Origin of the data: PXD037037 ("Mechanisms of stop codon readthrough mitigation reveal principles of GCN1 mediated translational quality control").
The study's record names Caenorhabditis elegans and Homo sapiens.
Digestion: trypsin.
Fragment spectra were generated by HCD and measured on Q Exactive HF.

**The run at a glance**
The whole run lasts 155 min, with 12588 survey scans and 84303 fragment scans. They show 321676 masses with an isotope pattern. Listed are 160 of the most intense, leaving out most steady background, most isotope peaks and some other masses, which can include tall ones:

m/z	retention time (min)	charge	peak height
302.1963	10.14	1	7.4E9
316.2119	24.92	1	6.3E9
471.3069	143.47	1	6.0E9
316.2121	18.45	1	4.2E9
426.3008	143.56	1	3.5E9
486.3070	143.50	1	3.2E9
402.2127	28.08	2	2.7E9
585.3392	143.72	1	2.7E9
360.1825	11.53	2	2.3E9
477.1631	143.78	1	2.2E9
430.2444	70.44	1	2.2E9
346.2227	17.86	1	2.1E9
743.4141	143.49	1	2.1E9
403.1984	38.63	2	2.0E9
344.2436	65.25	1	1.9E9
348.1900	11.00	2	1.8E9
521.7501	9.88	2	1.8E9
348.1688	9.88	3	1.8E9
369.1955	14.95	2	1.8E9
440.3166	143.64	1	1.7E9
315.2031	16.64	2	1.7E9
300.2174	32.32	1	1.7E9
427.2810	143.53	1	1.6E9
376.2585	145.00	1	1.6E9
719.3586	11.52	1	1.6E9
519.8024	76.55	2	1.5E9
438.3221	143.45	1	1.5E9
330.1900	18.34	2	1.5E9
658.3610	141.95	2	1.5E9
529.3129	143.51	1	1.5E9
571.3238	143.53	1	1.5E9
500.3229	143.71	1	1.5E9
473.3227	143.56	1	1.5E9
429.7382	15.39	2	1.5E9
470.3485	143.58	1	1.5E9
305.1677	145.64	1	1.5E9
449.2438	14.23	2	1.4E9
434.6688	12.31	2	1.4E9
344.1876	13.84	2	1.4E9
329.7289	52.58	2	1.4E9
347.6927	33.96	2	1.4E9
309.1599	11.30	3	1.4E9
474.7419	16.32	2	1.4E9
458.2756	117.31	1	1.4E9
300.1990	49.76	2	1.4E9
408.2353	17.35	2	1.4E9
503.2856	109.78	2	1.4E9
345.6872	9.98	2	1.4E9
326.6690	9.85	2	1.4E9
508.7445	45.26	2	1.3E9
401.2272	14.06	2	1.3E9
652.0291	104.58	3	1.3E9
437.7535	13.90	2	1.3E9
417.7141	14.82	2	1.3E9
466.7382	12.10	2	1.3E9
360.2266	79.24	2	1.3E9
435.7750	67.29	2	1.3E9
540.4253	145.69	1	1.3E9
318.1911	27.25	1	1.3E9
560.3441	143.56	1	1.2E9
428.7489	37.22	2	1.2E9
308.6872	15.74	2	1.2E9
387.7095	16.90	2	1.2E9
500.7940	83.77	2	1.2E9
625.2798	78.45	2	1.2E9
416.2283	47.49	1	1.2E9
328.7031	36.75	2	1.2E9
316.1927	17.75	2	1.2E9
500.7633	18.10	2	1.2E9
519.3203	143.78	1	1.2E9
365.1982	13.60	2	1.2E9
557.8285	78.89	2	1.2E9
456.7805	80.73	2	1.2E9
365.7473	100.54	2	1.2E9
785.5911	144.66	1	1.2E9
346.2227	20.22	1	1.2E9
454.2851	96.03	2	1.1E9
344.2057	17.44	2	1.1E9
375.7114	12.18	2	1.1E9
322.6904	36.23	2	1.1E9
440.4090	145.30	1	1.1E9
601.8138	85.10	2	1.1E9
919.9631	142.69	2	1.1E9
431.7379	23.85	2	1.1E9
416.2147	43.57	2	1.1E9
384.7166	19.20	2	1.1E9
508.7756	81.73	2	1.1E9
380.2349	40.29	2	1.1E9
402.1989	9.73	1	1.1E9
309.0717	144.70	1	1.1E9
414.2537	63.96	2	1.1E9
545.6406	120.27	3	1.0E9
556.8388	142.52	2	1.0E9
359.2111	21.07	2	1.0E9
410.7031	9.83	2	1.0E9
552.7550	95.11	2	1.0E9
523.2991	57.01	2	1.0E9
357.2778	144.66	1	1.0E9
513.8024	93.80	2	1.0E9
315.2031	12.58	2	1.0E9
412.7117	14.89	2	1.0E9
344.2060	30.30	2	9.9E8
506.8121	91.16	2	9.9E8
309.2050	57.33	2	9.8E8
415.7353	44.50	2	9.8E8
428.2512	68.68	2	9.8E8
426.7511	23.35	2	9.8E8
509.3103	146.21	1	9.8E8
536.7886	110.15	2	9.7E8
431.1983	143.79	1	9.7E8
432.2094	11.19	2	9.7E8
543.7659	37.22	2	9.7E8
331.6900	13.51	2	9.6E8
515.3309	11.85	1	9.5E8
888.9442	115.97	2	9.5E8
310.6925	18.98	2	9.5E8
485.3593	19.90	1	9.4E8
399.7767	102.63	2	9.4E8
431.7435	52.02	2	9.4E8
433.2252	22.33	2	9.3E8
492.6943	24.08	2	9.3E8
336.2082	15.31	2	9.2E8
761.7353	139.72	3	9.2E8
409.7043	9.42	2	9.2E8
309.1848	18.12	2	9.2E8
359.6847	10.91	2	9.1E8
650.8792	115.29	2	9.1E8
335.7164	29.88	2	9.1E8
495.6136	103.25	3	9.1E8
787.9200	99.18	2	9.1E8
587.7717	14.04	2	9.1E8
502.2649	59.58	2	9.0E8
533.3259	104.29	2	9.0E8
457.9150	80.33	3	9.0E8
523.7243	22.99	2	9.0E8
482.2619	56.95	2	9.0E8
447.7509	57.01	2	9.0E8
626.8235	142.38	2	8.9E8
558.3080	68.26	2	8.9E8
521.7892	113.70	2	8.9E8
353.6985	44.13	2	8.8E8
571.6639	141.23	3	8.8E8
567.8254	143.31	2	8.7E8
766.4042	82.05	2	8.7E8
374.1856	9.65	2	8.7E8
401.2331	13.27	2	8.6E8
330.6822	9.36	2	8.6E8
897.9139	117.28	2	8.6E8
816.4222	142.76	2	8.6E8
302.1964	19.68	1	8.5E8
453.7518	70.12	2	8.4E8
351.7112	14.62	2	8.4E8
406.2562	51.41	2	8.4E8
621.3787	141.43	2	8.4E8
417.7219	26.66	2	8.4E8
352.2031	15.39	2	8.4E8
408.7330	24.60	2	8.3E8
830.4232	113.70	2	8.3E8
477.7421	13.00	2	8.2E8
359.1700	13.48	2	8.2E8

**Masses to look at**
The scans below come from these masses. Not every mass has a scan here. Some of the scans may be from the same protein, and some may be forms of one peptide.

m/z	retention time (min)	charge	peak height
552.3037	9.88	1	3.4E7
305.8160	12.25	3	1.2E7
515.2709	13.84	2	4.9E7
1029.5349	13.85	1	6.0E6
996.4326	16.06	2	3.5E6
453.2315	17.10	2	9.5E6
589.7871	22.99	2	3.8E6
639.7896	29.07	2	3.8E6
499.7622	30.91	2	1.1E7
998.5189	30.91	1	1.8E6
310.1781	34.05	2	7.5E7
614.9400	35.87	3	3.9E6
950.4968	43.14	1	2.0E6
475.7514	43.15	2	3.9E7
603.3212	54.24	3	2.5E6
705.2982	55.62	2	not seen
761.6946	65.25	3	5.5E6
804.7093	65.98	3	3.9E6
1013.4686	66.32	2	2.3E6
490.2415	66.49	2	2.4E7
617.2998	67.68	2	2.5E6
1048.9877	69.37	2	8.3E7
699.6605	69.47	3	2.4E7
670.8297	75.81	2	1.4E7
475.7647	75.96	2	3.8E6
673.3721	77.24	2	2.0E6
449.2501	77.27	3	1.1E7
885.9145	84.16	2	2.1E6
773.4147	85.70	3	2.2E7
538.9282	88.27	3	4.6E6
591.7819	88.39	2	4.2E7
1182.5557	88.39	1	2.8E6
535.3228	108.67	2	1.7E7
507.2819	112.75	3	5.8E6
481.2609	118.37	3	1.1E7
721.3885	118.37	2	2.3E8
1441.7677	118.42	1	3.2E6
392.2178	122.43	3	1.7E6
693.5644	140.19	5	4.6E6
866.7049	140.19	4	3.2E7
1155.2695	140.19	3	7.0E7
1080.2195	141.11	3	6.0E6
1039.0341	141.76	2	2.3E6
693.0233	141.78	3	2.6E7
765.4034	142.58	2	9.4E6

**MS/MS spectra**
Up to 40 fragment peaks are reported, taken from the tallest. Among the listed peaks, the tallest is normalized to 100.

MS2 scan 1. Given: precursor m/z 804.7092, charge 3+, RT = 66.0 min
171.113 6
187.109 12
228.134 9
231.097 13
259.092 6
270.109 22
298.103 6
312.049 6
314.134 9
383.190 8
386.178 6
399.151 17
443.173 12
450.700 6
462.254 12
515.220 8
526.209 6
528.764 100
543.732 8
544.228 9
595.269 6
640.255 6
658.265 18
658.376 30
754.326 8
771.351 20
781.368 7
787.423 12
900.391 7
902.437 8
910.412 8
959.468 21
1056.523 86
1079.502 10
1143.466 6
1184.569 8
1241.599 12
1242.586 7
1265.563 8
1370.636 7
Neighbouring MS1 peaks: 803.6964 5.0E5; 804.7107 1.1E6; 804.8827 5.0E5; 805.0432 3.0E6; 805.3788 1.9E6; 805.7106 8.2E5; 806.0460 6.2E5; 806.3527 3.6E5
Interpreted peaks:
- 462.254: y3 +K(+58.01)EK
- 658.376: y5 +PV
- 787.423: y6 +E
- 902.437: y7 +D
- 959.468: y8 +G
- 1056.523: y9 +P
- 528.764: y9++
- 1184.569: y11 +GA
- 1241.599: y12 +G
- 1370.636: y13 +E
- 228.134: int NI
- 231.097: int ET
- 259.092: int EE
- 270.109: int PGD
- 314.134: int PTD
- 399.151: int PGDE
- 544.228: int PTDET
- 595.269: int PGDEPV
- 658.265: int PTDETN
Potential peptides: {"AAPTDETNIEEGGAPGDEPVK(+58.01)EK": "35%"}

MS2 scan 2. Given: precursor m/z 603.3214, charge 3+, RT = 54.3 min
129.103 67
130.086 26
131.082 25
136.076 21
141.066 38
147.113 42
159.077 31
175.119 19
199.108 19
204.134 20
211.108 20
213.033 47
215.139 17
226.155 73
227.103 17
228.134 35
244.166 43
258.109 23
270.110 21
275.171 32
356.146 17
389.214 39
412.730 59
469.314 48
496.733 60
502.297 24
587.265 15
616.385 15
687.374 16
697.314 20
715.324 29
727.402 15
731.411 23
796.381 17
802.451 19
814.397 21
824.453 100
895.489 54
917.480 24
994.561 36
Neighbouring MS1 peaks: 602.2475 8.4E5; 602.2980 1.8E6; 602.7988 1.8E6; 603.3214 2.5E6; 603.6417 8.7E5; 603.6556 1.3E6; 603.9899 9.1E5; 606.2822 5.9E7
Interpreted peaks:
- 147.113: y1 +K
- 244.166: y2 +P
- 469.314: y4 +PK
- 727.402: y6 +EE
- 824.453: y7 +P
- 412.730: y7++
- 895.489: y8 +A
- 994.561: y9 +V
- 228.134: b2 +VQ
- 715.324: b7
- 814.397: b8 +V
- 129.103: y1-H2O
- 130.086: y1-NH3
- 226.155: y2-H2O
- 211.108: b2-NH3
- 697.314: b7-H2O
- 796.381: b8-H2O
- 199.108: int PE-CO
- 227.103: int PE
- 258.109: int GEA
- 356.146: int PEE
Potential peptides: {"VQTEGEAVVAPEEPKPK": "99%"}

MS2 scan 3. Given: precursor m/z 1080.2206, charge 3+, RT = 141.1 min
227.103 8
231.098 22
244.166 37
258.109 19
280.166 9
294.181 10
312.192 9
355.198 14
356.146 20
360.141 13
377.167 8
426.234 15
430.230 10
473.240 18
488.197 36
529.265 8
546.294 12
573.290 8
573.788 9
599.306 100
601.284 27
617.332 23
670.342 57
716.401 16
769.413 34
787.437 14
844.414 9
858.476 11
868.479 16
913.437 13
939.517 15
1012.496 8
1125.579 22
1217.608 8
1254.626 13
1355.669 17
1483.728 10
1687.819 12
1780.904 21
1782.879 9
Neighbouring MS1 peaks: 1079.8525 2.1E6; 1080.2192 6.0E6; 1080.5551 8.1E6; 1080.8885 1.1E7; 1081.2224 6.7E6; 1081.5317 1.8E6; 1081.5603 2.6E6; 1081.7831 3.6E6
Interpreted peaks:
- 244.166: y2 +PK
- 599.306: y5 +PEE
- 670.342: y6 +A
- 769.413: y7 +V
- 868.479: y8 +V
- 939.517: y9 +A
- 1125.579: y11 +GE
- 1254.626: y12 +E
- 1355.669: y13 +T
- 1483.728: y14 +Q
- 1780.904: y17 +PTV
- 231.098: b2 +TE
- 360.141: b3 +E
- 488.197: b4 +Q
- 601.284: b5 +I
- 1217.608: b11
- 355.198: y3-H2O
- 426.234: y8-NH3++
- 573.290: a5
- 227.103: int PE
- 258.109: int EQ
- 294.181: int PLT-H2O
- 312.192: int PLT
- 356.146: int PEE
- 430.230: int TVQT
- 546.294: int PLTYA
- 617.332: int PLTYAA
Potential peptides: {"TEEQIPLTYAAVAAPTVQTEGEAVVAPEEPK": "99%"}

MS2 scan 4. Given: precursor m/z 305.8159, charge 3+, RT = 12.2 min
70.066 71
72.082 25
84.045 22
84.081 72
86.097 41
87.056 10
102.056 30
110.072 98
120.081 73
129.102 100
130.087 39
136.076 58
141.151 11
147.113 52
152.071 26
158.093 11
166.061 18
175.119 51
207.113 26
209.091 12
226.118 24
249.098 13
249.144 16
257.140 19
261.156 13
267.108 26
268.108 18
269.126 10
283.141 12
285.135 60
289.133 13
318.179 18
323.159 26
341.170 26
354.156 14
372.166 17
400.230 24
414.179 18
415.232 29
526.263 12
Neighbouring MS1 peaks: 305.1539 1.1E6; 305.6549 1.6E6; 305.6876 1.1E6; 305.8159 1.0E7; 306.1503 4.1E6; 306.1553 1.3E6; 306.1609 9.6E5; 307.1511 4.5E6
Interpreted peaks:
- 147.113: y1 +K
- 261.156: y2 +N
- 318.179: y3 +G
- 415.232: y4 +P
- 341.170: y6++ +HE
- 372.166: b3 +SFH
- 129.102: y1-H2O
- 130.087: y1-NH3
- 526.263: y5-H2O
- 354.156: b3-H2O
- 207.113: a2
- 269.126: int PGN
- 414.179: int FHE
- 70.066: imm P
- 84.045: imm E-H2O
- 84.081: imm K-NH3
- 87.056: imm N
- 102.056: imm E
- 110.072: imm H
- 120.081: imm F
Potential peptides: {"SFHEPGNK": "99%"}

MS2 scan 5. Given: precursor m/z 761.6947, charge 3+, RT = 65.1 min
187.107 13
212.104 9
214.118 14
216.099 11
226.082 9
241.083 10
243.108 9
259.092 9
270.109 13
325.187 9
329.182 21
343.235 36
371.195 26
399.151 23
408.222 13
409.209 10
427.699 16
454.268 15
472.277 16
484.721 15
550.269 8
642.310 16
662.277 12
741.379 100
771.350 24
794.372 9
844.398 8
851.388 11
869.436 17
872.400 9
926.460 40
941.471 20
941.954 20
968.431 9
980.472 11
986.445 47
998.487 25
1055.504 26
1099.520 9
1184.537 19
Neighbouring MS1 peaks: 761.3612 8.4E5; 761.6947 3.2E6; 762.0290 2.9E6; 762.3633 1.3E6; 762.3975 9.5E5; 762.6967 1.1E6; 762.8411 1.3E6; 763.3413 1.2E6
Interpreted peaks:
- 343.235: y3 +PVK
- 472.277: y4 +E
- 741.379: y7 +PGD
- 371.195: y7++
- 869.436: y9 +GA
- 926.460: y10 +G
- 1055.504: y11 +E
- 1184.537: y12 +E
- 329.182: b3 +K(+58.01)AA
- 642.310: b6 +PTD
- 771.350: b7 +E
- 872.400: b8 +T
- 986.445: b9 +N
- 1099.520: b10 +I
- 550.269: b10++
- 454.268: y4-H2O
- 408.222: b4-H2O
- 409.209: b4-NH3
- 427.699: b8-H2O++
- 968.431: b9-H2O
- 484.721: b9-H2O++
- 216.099: int TN
- 241.083: int EE-H2O
- 259.092: int EE
- 270.109: int PGD
- 399.151: int PGDE
Potential peptides: {"K(+58.01)AAPTDETNIEEGGAPGDEPVK": "75%"}

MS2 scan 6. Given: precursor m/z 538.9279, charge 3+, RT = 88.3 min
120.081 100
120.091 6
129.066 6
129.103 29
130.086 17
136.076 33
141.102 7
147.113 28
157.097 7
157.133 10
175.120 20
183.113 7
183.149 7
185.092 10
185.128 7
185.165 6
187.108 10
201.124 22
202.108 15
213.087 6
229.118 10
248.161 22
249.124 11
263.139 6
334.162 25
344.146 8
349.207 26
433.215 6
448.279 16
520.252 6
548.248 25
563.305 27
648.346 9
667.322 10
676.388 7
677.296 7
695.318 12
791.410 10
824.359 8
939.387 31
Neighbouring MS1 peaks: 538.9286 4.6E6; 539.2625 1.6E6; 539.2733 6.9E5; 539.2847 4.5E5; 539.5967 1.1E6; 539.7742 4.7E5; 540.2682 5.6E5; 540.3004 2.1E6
Interpreted peaks:
- 147.113: y1 +K
- 248.161: y2 +T
- 349.207: y3 +T
- 448.279: y4 +V
- 563.305: y5 +D
- 676.388: y6 +L
- 791.410: y7 +D
- 433.215: b3 +FER
- 548.248: b4 +D
- 695.318: b5 +F
- 824.359: b6 +E
- 939.387: b7 +D
- 129.103: y1-H2O
- 130.086: y1-NH3
- 249.124: a2
- 520.252: a4
- 667.322: a5
- 183.113: int VT-H2O
- 201.124: int VT
- 229.118: int DL
- 344.146: int DLD
- 120.081: imm F
Potential peptides: {"FERDFEDLDVTTK": "99%"}

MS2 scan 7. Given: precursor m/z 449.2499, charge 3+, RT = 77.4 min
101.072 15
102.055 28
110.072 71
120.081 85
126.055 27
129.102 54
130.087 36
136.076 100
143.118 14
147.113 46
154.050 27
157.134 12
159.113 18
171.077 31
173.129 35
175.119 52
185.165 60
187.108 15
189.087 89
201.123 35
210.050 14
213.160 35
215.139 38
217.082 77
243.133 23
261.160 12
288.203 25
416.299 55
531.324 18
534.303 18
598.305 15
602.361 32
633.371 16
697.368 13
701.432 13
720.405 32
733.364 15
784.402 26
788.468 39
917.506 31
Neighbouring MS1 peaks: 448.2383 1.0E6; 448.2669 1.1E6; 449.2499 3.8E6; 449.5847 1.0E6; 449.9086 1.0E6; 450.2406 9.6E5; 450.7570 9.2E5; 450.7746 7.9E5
Interpreted peaks:
- 147.113: y1 +K
- 416.299: y3 +IR
- 531.324: y4 +D
- 602.361: y5 +A
- 701.432: y6 +V
- 788.468: y7 +S
- 917.506: y8 +E
- 217.082: b2 +SE
- 129.102: y1-H2O
- 130.087: y1-NH3
- 189.087: a2
- 102.055: imm E
Potential peptides: {"SEVLESVADIRK": "99%"}

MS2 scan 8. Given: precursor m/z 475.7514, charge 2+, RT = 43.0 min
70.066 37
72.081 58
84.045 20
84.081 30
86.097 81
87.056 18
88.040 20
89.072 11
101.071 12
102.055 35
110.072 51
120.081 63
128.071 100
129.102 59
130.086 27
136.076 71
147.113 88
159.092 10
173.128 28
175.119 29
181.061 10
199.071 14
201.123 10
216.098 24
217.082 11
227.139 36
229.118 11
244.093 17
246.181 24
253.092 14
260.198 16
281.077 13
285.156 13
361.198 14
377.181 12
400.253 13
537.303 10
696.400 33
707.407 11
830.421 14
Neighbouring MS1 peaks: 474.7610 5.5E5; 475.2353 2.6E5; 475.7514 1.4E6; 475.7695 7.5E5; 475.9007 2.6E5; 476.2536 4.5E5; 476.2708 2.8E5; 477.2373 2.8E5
Interpreted peaks:
- 147.113: y1 +K
- 260.198: y2 +I
- 537.303: y4 +NY
- 707.407: y6 +AV
- 244.093: b2 +NE
- 129.102: y1-H2O
- 130.086: y1-NH3
- 87.056: a1
- 216.098: a2
- 285.156: int AVN
- 377.181: int VNY
- 72.081: imm V
- 84.045: imm E-H2O
- 84.081: imm K-NH3
- 86.097: imm L/I
- 102.055: imm E
- 136.076: imm Y
Potential peptides: {"NEAVNYIK": "98%"}

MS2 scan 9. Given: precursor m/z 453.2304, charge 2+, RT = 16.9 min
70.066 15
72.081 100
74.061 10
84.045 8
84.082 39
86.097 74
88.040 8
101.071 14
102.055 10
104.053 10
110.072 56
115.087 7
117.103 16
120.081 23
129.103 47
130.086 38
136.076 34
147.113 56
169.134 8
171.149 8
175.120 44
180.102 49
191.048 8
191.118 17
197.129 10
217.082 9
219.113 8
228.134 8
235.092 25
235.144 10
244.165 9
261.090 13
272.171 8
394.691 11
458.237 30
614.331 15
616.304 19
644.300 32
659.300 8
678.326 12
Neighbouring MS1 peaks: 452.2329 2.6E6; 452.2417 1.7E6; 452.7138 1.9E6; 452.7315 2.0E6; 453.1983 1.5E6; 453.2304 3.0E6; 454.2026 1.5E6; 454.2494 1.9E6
Interpreted peaks:
- 175.120: y1 +R
- 678.326: y5
- 228.134: b2 +VQ
- 616.304: b5 +QLM(+15.99)
- 394.691: y6-H2O++
- 72.081: imm V
- 84.045: imm Q-NH3
- 86.097: imm L/I
- 88.040: imm D
- 101.071: imm Q
- 104.053: imm M
Potential peptides: {"VQQLM(+15.99)DR": "90%"}

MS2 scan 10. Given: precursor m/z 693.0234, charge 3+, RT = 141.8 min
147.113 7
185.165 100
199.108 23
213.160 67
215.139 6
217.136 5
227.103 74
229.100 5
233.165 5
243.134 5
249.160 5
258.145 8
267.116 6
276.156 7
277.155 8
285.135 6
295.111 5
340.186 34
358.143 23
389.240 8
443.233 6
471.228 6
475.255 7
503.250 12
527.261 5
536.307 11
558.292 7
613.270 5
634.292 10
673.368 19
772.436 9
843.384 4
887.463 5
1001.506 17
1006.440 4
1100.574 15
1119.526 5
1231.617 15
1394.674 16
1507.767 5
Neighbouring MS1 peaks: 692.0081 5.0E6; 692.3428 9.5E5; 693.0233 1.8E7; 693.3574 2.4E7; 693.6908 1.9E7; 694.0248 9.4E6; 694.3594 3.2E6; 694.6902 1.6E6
Interpreted peaks:
- 147.113: y1 +K
- 276.156: y2 +E
- 389.240: y3 +I
- 536.307: y4 +F
- 673.368: y5 +H
- 772.436: y6 +V
- 887.463: y7 +D
- 1001.506: y8 +N
- 1100.574: y9 +V
- 1231.617: y10 +M
- 1394.674: y11 +Y
- 1507.767: y12 +I
- 213.160: b2 +VI
- 258.145: y2-H2O
- 185.165: a2
- 199.108: int PE-CO
- 215.139: int EI-CO
- 227.103: int PE
- 229.100: int MP
- 243.134: int EI
- 249.160: int IY-CO
- 267.116: int YM-CO
- 277.155: int IY
- 285.135: int HF
- 295.111: int YM
- 340.186: int PEI
- 358.143: int MPE
- 471.228: int IMPE
- 503.250: int PEIY
- 527.261: int HFIE
- 634.292: int PEIYM
Potential peptides: {"VIMPEIYMVNDVHFIEK": "99%"}

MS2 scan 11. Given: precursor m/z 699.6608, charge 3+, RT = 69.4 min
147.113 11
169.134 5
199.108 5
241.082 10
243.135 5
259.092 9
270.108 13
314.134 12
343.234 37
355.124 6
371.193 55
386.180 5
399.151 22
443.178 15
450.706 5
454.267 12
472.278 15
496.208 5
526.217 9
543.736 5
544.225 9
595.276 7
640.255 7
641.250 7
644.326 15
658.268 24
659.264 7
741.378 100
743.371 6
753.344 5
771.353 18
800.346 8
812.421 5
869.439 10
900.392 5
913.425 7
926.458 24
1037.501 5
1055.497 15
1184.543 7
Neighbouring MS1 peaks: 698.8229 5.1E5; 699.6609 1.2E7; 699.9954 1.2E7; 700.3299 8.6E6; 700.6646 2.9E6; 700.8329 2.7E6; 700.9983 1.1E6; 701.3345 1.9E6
Interpreted peaks:
- 147.113: y1 +K
- 343.234: y3 +PV
- 472.278: y4 +E
- 644.326: y6 +GD
- 741.378: y7 +P
- 371.193: y7++
- 812.421: y8 +A
- 869.439: y9 +G
- 926.458: y10 +G
- 1055.497: y11 +E
- 1184.543: y12 +E
- 800.346: b8
- 913.425: b9 +I
- 454.267: y4-H2O
- 199.108: int PT
- 241.082: int EE-H2O
- 243.135: int IE
- 259.092: int EE
- 270.108: int PGD
- 314.134: int PTD
- 399.151: int PGDE
- 443.178: int PTDE
- 496.208: int PGDEP
- 544.225: int PTDET
- 595.276: int PGDEPV
- 658.268: int PTDETN
Potential peptides: {"AAPTDETNIEEGGAPGDEPVK": "99%"}

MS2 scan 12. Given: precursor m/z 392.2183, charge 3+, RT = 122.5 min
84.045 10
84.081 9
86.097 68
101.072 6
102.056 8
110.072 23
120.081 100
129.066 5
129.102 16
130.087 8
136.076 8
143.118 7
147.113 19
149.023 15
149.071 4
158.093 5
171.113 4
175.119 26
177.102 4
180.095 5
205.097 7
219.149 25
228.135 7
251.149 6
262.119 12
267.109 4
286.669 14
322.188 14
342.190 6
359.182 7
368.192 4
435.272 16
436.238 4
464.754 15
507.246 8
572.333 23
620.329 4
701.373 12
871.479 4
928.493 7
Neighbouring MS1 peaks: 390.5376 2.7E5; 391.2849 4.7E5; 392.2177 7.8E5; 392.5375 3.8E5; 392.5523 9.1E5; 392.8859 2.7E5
Interpreted peaks:
- 175.119: y1 +R
- 322.188: y2 +F
- 435.272: y3 +L
- 572.333: y4 +H
- 286.669: y4++
- 701.373: y5 +E
- 871.479: y7 +GL
- 928.493: y8 +G
- 464.754: y8++
- 158.093: y1-NH3
- 219.149: a2
- 143.118: int GL-CO
- 171.113: int GL
- 177.102: int FG-CO
- 205.097: int FG
- 228.135: int GGL
- 251.149: int HL
- 262.119: int FGG
- 267.109: int EH
- 84.045: imm E-H2O
- 86.097: imm L/I
- 102.056: imm E
- 110.072: imm H
- 120.081: imm F
Potential peptides: {"VFGGLEHLFR": "99%"}

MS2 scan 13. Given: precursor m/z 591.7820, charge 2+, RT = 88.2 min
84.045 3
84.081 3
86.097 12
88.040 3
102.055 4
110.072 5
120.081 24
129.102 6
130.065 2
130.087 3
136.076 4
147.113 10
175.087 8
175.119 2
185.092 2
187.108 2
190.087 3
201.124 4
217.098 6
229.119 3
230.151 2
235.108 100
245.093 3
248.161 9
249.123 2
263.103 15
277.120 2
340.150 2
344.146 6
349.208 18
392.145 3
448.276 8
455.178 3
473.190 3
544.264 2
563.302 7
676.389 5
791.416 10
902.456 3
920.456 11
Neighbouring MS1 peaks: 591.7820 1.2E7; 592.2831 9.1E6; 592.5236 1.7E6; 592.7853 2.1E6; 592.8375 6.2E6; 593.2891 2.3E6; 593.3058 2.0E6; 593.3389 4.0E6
Against scan 6, the neutral mass is about 432.21 Da lighter. Recurring here: that scan's y1, y2, y3, y4, y5, y6 and y7. Moved by the same mass: that scan's b5 to 263.103 (b2 here), b6 to 392.145 (b3 here).
Interpreted peaks:
- 147.113: y1 +K
- 248.161: y2 +T
- 349.208: y3 +T
- 448.276: y4 +V
- 563.302: y5 +D
- 676.389: y6 +L
- 791.416: y7 +D
- 920.456: y8 +E
- 263.103: b2 +DF
- 392.145: b3 +E
- 129.102: y1-H2O
- 130.087: y1-NH3
- 230.151: y2-H2O
- 245.093: b2-H2O
- 88.040: a1
- 235.108: a2
- 201.124: int VT
- 229.119: int DL
- 249.123: int FE-CO
- 277.120: int FE
- 344.146: int DLD
- 473.190: int EDLD
- 84.045: imm E-H2O
- 84.081: imm K-NH3
- 86.097: imm L/I
- 102.055: imm E
- 120.081: imm F
Potential peptides: {"DFEDLDVTTK": "99%"}

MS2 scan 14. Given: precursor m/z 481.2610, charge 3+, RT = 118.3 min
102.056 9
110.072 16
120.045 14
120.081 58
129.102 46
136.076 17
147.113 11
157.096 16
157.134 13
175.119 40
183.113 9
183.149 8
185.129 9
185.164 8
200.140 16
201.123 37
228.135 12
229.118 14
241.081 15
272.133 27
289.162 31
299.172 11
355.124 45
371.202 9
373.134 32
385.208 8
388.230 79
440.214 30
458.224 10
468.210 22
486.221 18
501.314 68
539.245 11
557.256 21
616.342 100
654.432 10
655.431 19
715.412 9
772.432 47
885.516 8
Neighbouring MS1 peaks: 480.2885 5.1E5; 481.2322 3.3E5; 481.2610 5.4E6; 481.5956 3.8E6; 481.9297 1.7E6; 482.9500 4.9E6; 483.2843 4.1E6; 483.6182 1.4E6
Interpreted peaks:
- 175.119: y1 +R
- 289.162: y2 +N
- 388.230: y3 +V
- 501.314: y4 +L
- 616.342: y5 +D
- 715.412: y6 +V
- 772.432: y7 +G
- 885.516: y8 +I
- 373.134: b3 +EEN
- 486.221: b4 +I
- 557.256: b5 +A
- 272.133: y2-NH3
- 371.202: y3-NH3
- 241.081: b2-H2O
- 355.124: b3-H2O
- 468.210: b4-H2O
- 539.245: b5-H2O
- 102.056: a1
- 458.224: a4
- 129.102: int GV-CO
- 157.096: int GV
- 157.134: int IA-CO
- 185.129: int IA
- 200.140: int NI-CO
- 201.123: int DL-CO
- 228.135: int NI
- 229.118: int DL
- 299.172: int NIA
- 385.208: int IGVD
Potential peptides: {"EENIAIGVDLVNR": "99%"}

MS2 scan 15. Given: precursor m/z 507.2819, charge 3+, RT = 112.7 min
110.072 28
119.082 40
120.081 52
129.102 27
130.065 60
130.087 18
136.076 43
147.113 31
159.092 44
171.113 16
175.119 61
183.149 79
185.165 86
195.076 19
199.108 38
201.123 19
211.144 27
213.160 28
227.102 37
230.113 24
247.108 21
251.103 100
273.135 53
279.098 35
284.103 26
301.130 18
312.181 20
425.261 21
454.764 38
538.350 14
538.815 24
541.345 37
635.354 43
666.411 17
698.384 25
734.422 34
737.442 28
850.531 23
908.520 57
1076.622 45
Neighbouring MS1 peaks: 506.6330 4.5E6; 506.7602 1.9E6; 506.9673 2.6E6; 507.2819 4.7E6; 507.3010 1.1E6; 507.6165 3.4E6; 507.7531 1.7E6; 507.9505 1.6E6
Interpreted peaks:
- 147.113: y1 +K
- 698.384: y6
- 908.520: y8 +PI
- 454.764: y8++
- 301.130: b2 +NW
- 129.102: y1-H2O
- 130.087: y1-NH3
- 284.103: b2-NH3
- 273.135: a2
- 110.072: imm H
- 159.092: imm W
Potential peptides: {"NWTPIPIHTLAEK": "85%"}

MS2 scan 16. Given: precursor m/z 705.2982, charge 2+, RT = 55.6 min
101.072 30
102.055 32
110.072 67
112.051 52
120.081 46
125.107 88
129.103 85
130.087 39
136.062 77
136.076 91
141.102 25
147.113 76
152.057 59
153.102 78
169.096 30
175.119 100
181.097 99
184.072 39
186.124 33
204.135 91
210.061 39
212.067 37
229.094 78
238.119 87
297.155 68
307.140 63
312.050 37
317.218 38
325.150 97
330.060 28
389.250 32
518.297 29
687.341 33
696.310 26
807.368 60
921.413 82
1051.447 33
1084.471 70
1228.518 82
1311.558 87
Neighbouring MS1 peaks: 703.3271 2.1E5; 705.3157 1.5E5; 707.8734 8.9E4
Interpreted peaks:
- 147.113: y1 +K
- 204.135: y2 +G
- 317.218: y3 +I
- 1051.447: y9
- 229.094: b2 +NN
- 129.103: y1-H2O
- 130.087: y1-NH3
- 186.124: y2-H2O
- 212.067: b2-NH3
- 102.055: imm E
Potential peptides: {"NNEGEDC(+57.02)SWIGK picked at isotope +1": "90%"}

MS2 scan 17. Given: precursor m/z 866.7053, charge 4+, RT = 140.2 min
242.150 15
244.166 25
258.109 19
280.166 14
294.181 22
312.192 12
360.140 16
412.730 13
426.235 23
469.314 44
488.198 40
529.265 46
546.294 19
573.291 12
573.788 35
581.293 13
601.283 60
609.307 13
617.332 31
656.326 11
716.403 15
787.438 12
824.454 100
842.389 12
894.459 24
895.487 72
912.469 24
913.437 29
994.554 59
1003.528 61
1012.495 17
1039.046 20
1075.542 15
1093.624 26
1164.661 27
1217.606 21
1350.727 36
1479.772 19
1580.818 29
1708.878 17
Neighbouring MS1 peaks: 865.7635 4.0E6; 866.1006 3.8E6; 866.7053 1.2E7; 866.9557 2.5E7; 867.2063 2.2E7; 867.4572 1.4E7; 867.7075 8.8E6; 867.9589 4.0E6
Compared with scan 3, the neutral mass is about 225.15 Da heavier. Shared peaks include scan 3's b3, b4, b5, b11 and y2. Shifted by that mass: that scan's y5 to 824.454 (y7 here), y6 to 895.487 (y8 here), y7 to 994.554 (y9 here), y8 to 1093.624 (y10 here), y9 to 1164.661 (y11 here).
Interpreted peaks:
- 244.166: y2 +PK
- 469.314: y4 +PK
- 824.454: y7 +PEE
- 412.730: y7++
- 895.487: y8 +A
- 994.554: y9 +V
- 1093.624: y10 +V
- 1164.661: y11 +A
- 1350.727: y13 +GE
- 1479.772: y14 +E
- 1580.818: y15 +T
- 1708.878: y16 +Q
- 1003.528: y19++ +PTV
- 1039.046: y20++ +A
- 360.140: b3 +TEE
- 488.198: b4 +Q
- 601.283: b5 +I
- 912.469: b8 +PLT
- 1075.542: b9 +Y
- 1217.606: b11 +AA
- 894.459: b8-H2O
- 573.291: a5
- 242.150: int QI
- 258.109: int EQ
- 294.181: int PLT-H2O
- 312.192: int PLT
- 426.235: int PTVQ
- 546.294: int PLTYA
- 581.293: int PEEPK
- 617.332: int PLTYAA
- 656.326: int PTVQTE
Potential peptides: {"TEEQIPLTYAAVAAPTVQTEGEAVVAPEEPKPK": "99%"}

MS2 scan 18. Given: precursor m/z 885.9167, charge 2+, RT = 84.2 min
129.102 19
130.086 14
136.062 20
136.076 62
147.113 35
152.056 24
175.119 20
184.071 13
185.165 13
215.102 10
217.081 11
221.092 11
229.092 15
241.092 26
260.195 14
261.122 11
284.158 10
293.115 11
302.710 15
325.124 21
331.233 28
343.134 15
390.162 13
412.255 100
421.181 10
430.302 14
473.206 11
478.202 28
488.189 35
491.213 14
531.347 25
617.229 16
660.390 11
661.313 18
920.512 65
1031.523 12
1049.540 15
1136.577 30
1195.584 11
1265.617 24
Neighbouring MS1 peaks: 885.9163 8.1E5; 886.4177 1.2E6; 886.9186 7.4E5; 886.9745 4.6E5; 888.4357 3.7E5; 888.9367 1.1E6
Interpreted peaks:
- 147.113: y1 +K
- 260.195: y2 +I
- 331.233: y3 +A
- 430.302: y4 +V
- 531.347: y5 +T
- 660.390: y6 +E
- 920.512: y8 +PY
- 1049.540: y9 +E
- 1136.577: y10 +S
- 1265.617: y11 +E
- 229.092: b4
- 343.134: b6 +GG
- 129.102: y1-H2O
- 130.086: y1-NH3
- 325.124: b6-H2O
- 488.189: b7-H2O
- 617.229: b8-H2O
- 217.081: int ES
- 221.092: int GY
- 261.122: int PY
- 390.162: int EPY
- 491.213: int PYET
- 661.313: int PYETVA
- 136.076: imm Y
Potential peptides: {"GGGGGGYESEPYETVAIK": "99%"}

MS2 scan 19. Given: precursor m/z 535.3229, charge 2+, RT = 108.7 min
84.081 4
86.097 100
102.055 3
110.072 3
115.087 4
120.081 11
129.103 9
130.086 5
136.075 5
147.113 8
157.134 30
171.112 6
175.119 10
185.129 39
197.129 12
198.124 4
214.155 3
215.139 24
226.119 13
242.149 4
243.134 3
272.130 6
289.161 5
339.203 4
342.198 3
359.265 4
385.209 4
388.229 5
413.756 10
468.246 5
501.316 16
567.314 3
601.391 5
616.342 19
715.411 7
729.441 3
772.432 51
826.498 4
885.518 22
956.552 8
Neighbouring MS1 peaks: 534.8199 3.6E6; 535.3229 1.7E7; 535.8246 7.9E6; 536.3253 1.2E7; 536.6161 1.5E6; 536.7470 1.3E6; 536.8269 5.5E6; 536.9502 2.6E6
Compared with scan 14, the neutral mass is about 372.13 Da lighter. The peaks in common include that scan's y1, y2, y3, y4, y5, y6, y7 and y8. Shifted by that mass: scan 14's b5 to 185.129 (b2 here).
Interpreted peaks:
- 175.119: y1 +R
- 289.161: y2 +N
- 388.229: y3 +V
- 501.316: y4 +L
- 616.342: y5 +D
- 715.411: y6 +V
- 772.432: y7 +G
- 885.518: y8 +I
- 956.552: y9 +A
- 185.129: b2 +IA
- 157.134: a2
- 171.112: int IG
- 242.149: int AIG
- 385.209: int IGVD
- 86.097: imm L/I
Potential peptides: {"IAIGVDLVNR": "99%"}

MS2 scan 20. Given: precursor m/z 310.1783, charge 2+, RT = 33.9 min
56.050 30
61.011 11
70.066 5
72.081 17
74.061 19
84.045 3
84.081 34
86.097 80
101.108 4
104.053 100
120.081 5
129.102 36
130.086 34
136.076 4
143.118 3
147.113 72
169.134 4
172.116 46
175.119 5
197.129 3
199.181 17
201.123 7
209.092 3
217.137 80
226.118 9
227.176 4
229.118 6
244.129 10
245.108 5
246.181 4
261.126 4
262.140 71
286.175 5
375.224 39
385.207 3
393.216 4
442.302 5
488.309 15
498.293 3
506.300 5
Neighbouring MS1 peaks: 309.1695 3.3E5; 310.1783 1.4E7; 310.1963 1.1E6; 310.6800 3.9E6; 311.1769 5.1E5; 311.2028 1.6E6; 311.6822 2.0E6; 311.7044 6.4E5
Interpreted peaks: none
Potential peptides: no confident match

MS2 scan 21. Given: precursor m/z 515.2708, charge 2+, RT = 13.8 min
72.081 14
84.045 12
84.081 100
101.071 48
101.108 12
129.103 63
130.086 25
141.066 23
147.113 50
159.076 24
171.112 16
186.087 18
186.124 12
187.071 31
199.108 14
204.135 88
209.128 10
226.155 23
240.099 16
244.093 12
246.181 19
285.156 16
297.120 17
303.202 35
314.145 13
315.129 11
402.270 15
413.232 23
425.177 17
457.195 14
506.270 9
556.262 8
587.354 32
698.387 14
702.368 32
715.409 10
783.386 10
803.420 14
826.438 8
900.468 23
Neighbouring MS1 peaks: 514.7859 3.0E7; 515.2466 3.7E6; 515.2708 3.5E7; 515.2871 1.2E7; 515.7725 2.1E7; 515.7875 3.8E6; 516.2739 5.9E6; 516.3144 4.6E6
Interpreted peaks:
- 147.113: y1 +K
- 204.135: y2 +G
- 303.202: y3 +V
- 402.270: y4 +V
- 587.354: y6 +GQ
- 715.409: y7 +Q
- 187.071: b2 +AD
- 315.129: b3 +Q
- 129.103: y1-H2O
- 130.086: y1-NH3
- 186.124: y2-H2O
- 698.387: y7-NH3
- 826.438: y8-NH3
- 297.120: b3-H2O
- 425.177: b4-H2O
- 159.076: a2
- 506.270: p-H2O++
- 186.087: int QG
- 244.093: int DQ
- 285.156: int GQV
- 314.145: int QQG
- 72.081: imm V
- 84.045: imm Q-NH3
- 84.081: imm K-NH3
- 101.071: imm Q
- 101.108: imm K
Potential peptides: {"ADQQGQVVGK": "99%"}

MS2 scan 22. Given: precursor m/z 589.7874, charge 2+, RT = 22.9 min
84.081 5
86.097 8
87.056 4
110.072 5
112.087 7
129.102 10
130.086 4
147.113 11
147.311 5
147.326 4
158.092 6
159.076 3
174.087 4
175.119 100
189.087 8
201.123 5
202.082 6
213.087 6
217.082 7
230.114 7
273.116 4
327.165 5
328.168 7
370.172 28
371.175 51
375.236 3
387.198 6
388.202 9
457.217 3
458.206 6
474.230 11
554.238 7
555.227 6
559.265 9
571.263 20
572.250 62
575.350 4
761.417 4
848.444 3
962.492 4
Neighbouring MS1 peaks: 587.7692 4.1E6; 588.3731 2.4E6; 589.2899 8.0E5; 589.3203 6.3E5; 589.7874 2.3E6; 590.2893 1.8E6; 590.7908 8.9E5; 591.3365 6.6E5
Interpreted peaks:
- 175.119: y1 +R
- 375.236: y3 +VT
- 575.350: y5 +TV
- 761.417: y7 +GE
- 848.444: y8 +S
- 962.492: y9 +N
- 217.082: b2 +SE
- 158.092: y1-NH3
- 189.087: a2
- 87.056: imm N
- 112.087: imm R-NH3
Potential peptides: {"SENSGETVVTR": "99%"}

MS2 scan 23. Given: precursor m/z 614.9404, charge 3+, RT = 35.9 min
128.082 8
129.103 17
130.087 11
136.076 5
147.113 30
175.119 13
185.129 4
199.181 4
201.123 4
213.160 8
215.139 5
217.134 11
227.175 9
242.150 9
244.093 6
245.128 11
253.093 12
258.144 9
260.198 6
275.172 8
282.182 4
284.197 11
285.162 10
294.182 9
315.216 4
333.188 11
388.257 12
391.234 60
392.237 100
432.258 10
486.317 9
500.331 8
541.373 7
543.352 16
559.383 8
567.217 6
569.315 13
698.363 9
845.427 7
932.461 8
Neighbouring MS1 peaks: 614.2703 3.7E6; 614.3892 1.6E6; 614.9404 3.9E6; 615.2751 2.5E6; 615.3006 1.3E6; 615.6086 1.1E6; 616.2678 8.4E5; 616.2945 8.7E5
Interpreted peaks:
- 175.119: y1 +R
- 333.188: y3 +AS
- 432.258: y4 +V
- 569.315: y5 +H
- 285.162: y5++
- 698.363: y6 +E
- 845.427: y7 +F
- 932.461: y8 +S
- 253.093: b2 +HD
- 567.217: b5 +ANE
- 245.128: y2-NH3
- 258.144: int VAS
Potential peptides: {"HDANETNESFEHVASR": "99%"}

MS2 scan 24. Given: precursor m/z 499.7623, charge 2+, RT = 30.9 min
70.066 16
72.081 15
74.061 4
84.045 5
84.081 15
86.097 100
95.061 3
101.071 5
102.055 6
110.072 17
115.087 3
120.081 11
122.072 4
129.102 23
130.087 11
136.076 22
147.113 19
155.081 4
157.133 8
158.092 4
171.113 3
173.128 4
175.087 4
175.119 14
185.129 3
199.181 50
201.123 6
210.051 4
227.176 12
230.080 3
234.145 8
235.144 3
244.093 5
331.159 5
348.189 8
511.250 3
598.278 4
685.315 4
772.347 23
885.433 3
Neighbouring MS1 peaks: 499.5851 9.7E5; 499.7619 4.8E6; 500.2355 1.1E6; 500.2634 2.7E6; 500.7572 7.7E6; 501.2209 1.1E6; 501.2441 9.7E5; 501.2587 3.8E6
Interpreted peaks:
- 147.113: y1 +K
- 234.145: y2 +S
- 348.189: y3 +N
- 511.250: y4 +Y
- 598.278: y5 +S
- 685.315: y6 +S
- 772.347: y7 +S
- 885.433: y8 +L
- 227.176: b2 +LL
- 129.102: y1-H2O
- 130.087: y1-NH3
- 331.159: y3-NH3
- 199.181: a2
- 173.128: int LS-CO
- 201.123: int LS
- 84.081: imm K-NH3
- 86.097: imm L/I
- 136.076: imm Y
Potential peptides: {"LLSSSYNSK": "99%"}

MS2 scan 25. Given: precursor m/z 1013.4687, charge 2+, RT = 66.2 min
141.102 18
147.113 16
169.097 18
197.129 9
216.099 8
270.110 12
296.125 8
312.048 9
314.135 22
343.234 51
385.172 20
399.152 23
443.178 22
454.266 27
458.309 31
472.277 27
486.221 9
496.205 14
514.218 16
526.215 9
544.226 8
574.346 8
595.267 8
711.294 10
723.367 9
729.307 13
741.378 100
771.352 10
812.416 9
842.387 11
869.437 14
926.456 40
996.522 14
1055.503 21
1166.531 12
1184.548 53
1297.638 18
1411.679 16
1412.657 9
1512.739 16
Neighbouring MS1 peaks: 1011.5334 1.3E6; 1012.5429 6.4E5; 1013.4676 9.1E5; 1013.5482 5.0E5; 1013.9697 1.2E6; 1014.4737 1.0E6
Against scan 11, this peptide measures about 71.04 Da lighter. The peaks in common include scan 11's y3, y4, y7, y8, y9, y10, y11 and y12. Moved by the same mass: that scan's b8 to 729.307 (b7 here), b9 to 842.387 (b8 here).
Interpreted peaks:
- 147.113: y1 +K
- 343.234: y3 +PV
- 472.277: y4 +E
- 741.378: y7 +PGD
- 812.416: y8 +A
- 869.437: y9 +G
- 926.456: y10 +G
- 1055.503: y11 +E
- 1184.548: y12 +E
- 1297.638: y13 +I
- 1411.679: y14 +N
- 169.097: b2 +AP
- 385.172: b4 +TD
- 514.218: b5 +E
- 729.307: b7 +TN
- 842.387: b8 +I
- 454.266: y4-H2O
- 723.367: y7-H2O
- 1166.531: y12-H2O
- 496.205: b5-H2O
- 711.294: b7-H2O
- 141.102: a2
- 486.221: a5
- 197.129: int PV
- 216.099: int TN
- 270.110: int PGD
- 296.125: int PTD-H2O
- 314.135: int PTD
- 399.152: int PGDE
- 443.178: int PTDE
- 544.226: int PTDET
Potential peptides: {"APTDETNIEEGGAPGDEPVK": "99%"}

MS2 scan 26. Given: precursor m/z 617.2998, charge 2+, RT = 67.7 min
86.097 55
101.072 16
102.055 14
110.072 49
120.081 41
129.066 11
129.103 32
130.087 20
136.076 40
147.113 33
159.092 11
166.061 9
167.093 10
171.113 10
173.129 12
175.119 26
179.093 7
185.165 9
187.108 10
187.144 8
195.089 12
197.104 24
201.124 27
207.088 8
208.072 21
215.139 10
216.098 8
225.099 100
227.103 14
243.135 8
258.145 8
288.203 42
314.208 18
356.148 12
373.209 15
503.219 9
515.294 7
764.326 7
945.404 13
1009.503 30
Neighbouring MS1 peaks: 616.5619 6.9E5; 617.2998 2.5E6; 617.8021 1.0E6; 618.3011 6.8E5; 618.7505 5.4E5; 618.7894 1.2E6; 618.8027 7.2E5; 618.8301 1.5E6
Interpreted peaks:
- 147.113: y1 +K
- 1009.503: y8
- 225.099: b2 +SH
- 129.103: y1-H2O
- 130.087: y1-NH3
- 207.088: b2-H2O
- 197.104: a2
- 356.148: int PEE
- 764.326: int PEEFFN
- 102.055: imm E
- 110.072: imm H
- 120.081: imm F
Potential peptides: {"SHPEEFFNVK": "60%"}

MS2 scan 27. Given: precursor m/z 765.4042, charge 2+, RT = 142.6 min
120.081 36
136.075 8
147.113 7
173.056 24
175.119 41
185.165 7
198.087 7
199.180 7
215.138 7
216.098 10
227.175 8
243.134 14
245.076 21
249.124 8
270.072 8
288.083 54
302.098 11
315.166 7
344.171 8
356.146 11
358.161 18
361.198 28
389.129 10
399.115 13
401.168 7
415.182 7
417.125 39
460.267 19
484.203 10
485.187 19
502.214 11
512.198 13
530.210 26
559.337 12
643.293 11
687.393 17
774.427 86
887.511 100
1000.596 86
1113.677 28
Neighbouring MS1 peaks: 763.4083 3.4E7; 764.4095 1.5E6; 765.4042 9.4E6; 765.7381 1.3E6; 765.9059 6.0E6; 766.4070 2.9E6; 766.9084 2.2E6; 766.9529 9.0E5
Interpreted peaks:
- 175.119: y1 +R
- 361.198: y2 +W
- 460.267: y3 +V
- 559.337: y4 +V
- 687.393: y5 +Q
- 774.427: y6 +S
- 887.511: y7 +L
- 1000.596: y8 +L
- 1113.677: y9 +L
- 173.056: b2 +DG
- 288.083: b3 +D
- 417.125: b4 +E
- 530.210: b5 +L
- 643.293: b6 +L
- 344.171: y2-NH3
- 270.072: b3-H2O
- 399.115: b4-H2O
- 512.198: b5-H2O
- 389.129: a4
- 502.214: a5
- 198.087: int SQ-H2O
- 199.180: int LL-CO
- 215.138: int EL-CO
- 216.098: int SQ
- 227.175: int LL
- 243.134: int EL
- 245.076: int DE
- 302.098: int GDE
- 315.166: int SQV
- 358.161: int DEL
- 415.182: int GDEL
Potential peptides: {"DGDELLLSQVVWR": "99%"}

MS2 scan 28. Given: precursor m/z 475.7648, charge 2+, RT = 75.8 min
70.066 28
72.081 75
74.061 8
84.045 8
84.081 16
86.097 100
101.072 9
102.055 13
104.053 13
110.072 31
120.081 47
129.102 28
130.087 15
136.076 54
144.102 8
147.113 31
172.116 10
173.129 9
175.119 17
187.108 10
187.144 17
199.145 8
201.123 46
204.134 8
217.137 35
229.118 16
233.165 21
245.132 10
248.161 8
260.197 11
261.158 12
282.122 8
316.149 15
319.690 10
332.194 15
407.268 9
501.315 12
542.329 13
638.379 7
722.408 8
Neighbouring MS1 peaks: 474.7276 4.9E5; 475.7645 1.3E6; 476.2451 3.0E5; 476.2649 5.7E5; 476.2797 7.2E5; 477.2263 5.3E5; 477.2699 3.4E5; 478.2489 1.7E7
Interpreted peaks:
- 147.113: y1 +K
- 260.197: y2 +I
- 407.268: y3 +F
- 722.408: y6 +TDV
- 229.118: b2 +VE
- 129.102: y1-H2O
- 130.087: y1-NH3
- 201.123: a2
- 233.165: int FI-CO
- 261.158: int FI
- 316.149: int TDV
- 72.081: imm V
- 74.061: imm T
- 84.045: imm E-H2O
- 84.081: imm K-NH3
- 86.097: imm L/I
- 102.055: imm E
- 120.081: imm F
Potential peptides: {"VETDVFIK": "95%"}

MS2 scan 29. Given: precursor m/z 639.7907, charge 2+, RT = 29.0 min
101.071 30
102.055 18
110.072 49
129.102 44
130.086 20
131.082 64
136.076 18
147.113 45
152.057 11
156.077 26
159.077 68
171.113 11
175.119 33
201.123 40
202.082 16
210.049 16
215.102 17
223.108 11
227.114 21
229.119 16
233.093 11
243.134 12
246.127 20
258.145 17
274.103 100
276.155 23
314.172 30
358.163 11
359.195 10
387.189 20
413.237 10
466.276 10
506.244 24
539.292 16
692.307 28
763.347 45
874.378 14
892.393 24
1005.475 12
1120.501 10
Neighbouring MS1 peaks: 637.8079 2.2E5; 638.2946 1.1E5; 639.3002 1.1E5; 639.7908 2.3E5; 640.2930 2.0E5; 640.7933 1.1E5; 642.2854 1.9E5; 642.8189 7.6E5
Interpreted peaks:
- 147.113: y1 +K
- 276.155: y2 +E
- 506.244: y4 +TE
- 692.307: y6 +GE
- 763.347: y7 +A
- 892.393: y8 +E
- 1005.475: y9 +L
- 1120.501: y10 +D
- 159.077: b2 +SA
- 274.103: b3 +D
- 387.189: b4 +L
- 874.378: b9
- 129.102: y1-H2O
- 130.086: y1-NH3
- 258.145: y2-H2O
- 131.082: a2
- 359.195: a4
- 201.123: int DL-CO
- 229.119: int DL
- 243.134: int LE
- 314.172: int LEA
- 358.163: int DLE
- 102.055: imm E
Potential peptides: {"SADLEAGETEEK": "99%"}

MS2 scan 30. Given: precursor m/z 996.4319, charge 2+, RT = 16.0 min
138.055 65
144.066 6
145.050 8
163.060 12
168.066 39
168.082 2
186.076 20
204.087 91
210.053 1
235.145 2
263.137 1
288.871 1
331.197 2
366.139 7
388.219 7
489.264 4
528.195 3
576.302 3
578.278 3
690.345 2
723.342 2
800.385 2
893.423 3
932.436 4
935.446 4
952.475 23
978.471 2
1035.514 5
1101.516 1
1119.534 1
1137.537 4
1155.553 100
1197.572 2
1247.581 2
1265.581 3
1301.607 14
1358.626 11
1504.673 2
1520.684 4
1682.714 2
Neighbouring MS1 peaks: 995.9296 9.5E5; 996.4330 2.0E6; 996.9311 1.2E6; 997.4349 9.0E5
Interpreted peaks:
- 331.197: y3 +PSK
- 388.219: y4 +G
- 489.264: y5 +T
- 576.302: y6 +S
- 690.345: y7 +N
- 263.137: b2 +YV
- 235.145: a2
- 138.055: oxonium HexNAc fragment
- 144.066: oxonium HexNAc fragment
- 168.066: oxonium HexNAc-2H2O
- 186.076: oxonium HexNAc-H2O
- 204.087: oxonium HexNAc
- 366.139: oxonium HexHexNAc
- 528.195: oxonium Hex2HexNAc
- 578.278: Y1++
- 952.475: Y0
- 1155.553: Y1
- 1301.607: Y1+Fuc
- 1358.626: Y2
- 1504.673: Y2+Fuc
- 1520.684: Y3
- 1682.714: Y4
Potential peptides: {"YVN(+1038.38)STGPSK picked at isotope +1": "90%"}

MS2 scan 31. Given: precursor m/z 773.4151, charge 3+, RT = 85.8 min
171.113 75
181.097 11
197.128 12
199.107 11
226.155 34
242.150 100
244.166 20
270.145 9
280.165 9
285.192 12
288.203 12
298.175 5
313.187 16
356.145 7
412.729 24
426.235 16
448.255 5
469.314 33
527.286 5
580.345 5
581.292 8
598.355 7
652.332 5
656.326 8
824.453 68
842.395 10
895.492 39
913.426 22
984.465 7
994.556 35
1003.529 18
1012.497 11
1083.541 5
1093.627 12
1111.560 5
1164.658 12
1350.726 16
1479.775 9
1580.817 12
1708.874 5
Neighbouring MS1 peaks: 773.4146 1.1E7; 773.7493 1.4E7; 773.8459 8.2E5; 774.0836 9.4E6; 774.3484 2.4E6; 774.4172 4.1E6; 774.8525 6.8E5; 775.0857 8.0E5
Compared with scan 2, this peptide measures about 510.28 Da heavier. The peaks in common include that scan's y2, y4, y7, y7++, y8 and y9.
Interpreted peaks:
- 244.166: y2 +PK
- 469.314: y4 +PK
- 598.355: y5 +E
- 824.453: y7 +PE
- 412.729: y7++
- 895.492: y8 +A
- 994.556: y9 +V
- 1093.627: y10 +V
- 1164.658: y11 +A
- 1350.726: y13 +GE
- 1479.775: y14 +E
- 1580.817: y15 +T
- 1708.874: y16 +Q
- 1003.529: y19++ +PTV
- 171.113: b2 +AV
- 242.150: b3 +A
- 313.187: b4 +A
- 226.155: y2-H2O
- 580.345: y5-H2O
- 285.192: a4
- 181.097: int PT-H2O
- 199.107: int PT
- 270.145: int APT
- 280.165: int PTV-H2O
- 298.175: int PTV
- 356.145: int PEE
- 426.235: int PTVQ
- 527.286: int PTVQT
- 581.292: int PEEPK
- 656.326: int PTVQTE
Potential peptides: {"AVAAPTVQTEGEAVVAPEEPKPK": "99%"}

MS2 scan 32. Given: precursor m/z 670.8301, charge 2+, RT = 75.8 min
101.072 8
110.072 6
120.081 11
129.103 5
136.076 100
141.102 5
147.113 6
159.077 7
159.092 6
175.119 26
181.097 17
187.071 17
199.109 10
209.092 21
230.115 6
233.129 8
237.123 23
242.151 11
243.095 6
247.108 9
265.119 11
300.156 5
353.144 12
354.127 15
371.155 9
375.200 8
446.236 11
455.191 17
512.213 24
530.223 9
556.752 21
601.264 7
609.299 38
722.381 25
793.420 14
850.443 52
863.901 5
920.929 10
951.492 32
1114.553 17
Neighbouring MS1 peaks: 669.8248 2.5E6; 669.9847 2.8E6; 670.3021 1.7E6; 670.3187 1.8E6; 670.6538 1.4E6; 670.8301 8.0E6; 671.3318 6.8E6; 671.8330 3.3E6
Interpreted peaks:
- 175.119: y1 +R
- 375.200: y3 +AE
- 446.236: y4 +A
- 609.299: y5 +Y
- 722.381: y6 +I
- 793.420: y7 +A
- 850.443: y8 +G
- 951.492: y9 +T
- 1114.553: y10 +Y
- 209.092: b2-H2O
- 530.223: b5-H2O
- 601.264: b6-H2O
- 199.109: a2
- 159.077: int TG
- 230.115: int TGA
- 237.123: int YT-CO
- 242.151: int GAI
- 247.108: int YT-H2O
- 265.119: int YT
- 136.076: imm Y
Potential peptides: {"EPYTGAIYAAER": "99%"}

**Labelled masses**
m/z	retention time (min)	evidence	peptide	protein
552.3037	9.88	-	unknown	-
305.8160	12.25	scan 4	SFHEPGNK	mcm-2
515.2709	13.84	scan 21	ADQQGQVVGK	noah-2
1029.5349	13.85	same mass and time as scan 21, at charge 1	ADQQGQVVGK	noah-2
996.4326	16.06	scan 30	YVN(+1038.38)STGPSK picked at isotope +1	pho-14
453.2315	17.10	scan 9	VQQLM(+15.99)DR	did-2
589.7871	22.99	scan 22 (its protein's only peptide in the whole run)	SENSGETVVTR	aat-4 (rests on one peptide)
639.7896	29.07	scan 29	SADLEAGETEEK	noah-2
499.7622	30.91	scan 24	LLSSSYNSK	pho-14
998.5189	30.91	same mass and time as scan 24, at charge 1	LLSSSYNSK	pho-14
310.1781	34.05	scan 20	unknown	-
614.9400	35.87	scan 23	HDANETNESFEHVASR	atg-2
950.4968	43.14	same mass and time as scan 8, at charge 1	NEAVNYIK	did-2
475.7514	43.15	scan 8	NEAVNYIK	did-2
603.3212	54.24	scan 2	VQTEGEAVVAPEEPKPK	cav-1
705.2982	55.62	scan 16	NNEGEDC(+57.02)SWIGK picked at isotope +1	pho-14
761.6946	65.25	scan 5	K(+58.01)AAPTDETNIEEGGAPGDEPVK (uncertain)	cav-1, if the peptide is right
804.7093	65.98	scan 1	AAPTDETNIEEGGAPGDEPVK(+58.01)EK (only a guess)	cav-1, if the peptide is right
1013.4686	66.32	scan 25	APTDETNIEEGGAPGDEPVK	cav-1
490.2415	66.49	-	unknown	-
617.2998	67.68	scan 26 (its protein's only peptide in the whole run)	SHPEEFFNVK (uncertain)	C18A11.1, if the peptide is right (rests on one peptide)
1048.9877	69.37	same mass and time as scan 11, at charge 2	AAPTDETNIEEGGAPGDEPVK	cav-1
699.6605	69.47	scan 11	AAPTDETNIEEGGAPGDEPVK	cav-1
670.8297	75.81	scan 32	EPYTGAIYAAER	noah-2
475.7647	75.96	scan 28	VETDVFIK	atg-2
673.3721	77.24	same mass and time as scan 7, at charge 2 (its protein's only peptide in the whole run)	SEVLESVADIRK	DUF19 domain-containing protein (O18224) (rests on one peptide)
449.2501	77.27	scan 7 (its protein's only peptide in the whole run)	SEVLESVADIRK	DUF19 domain-containing protein (O18224) (rests on one peptide)
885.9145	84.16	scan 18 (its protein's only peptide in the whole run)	GGGGGGYESEPYETVAIK	vab-1 (rests on one peptide)
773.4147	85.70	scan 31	AVAAPTVQTEGEAVVAPEEPKPK	cav-1
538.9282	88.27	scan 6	FERDFEDLDVTTK	did-2
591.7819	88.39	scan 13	DFEDLDVTTK	did-2
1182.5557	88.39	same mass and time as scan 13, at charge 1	DFEDLDVTTK	did-2
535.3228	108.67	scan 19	IAIGVDLVNR	cav-1
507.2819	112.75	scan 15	NWTPIPIHTLAEK	pho-14
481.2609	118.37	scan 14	EENIAIGVDLVNR	cav-1
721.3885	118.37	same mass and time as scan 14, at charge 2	EENIAIGVDLVNR	cav-1
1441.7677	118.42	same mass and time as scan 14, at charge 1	EENIAIGVDLVNR	cav-1
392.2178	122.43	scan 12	VFGGLEHLFR	pcaf-1
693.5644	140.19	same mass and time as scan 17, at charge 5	TEEQIPLTYAAVAAPTVQTEGEAVVAPEEPKPK	cav-1
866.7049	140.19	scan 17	TEEQIPLTYAAVAAPTVQTEGEAVVAPEEPKPK	cav-1
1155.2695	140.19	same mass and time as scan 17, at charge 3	TEEQIPLTYAAVAAPTVQTEGEAVVAPEEPKPK	cav-1
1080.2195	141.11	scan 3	TEEQIPLTYAAVAAPTVQTEGEAVVAPEEPK	cav-1
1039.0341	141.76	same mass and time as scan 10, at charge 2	VIMPEIYMVNDVHFIEK	pho-14
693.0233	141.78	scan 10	VIMPEIYMVNDVHFIEK	pho-14
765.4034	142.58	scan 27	DGDELLLSQVVWR	pho-14

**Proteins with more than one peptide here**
- Scans 2, 3, 11, 14, 17, 19, 25 and 31: 8 peptides of Caveolin-1 (cav-1, Q94051). These scans cover residues 9-41, 52-72 and 93-105 of its 235 residues. Scans 1 and 5 may belong here too.
- Scans 6, 8, 9 and 13: 4 peptides of Charged multivesicular body protein 1b (did-2, Q9TXI3). These scans cover residues 66-73 and 117-136 of its 205 residues.
- Scans 10, 15, 16, 24, 27 and 30: 6 peptides of Histidine acid phosphatase (pho-14, O17373). These scans cover residues 49-61, 107-124, 166-178, 227-243 and 309-320 of its 440 residues.
- Scans 21, 29 and 32: 3 peptides of PAN domain protein (noah-2, Q9XUE5). These scans cover residues 279-288, 405-416 and 652-663 of its 741 residues.
- Scans 23 and 28: 2 peptides of Autophagy-related protein 2 (atg-2, Q21480). These scans cover residues 370-377 and 1400-1415 of its 2290 residues.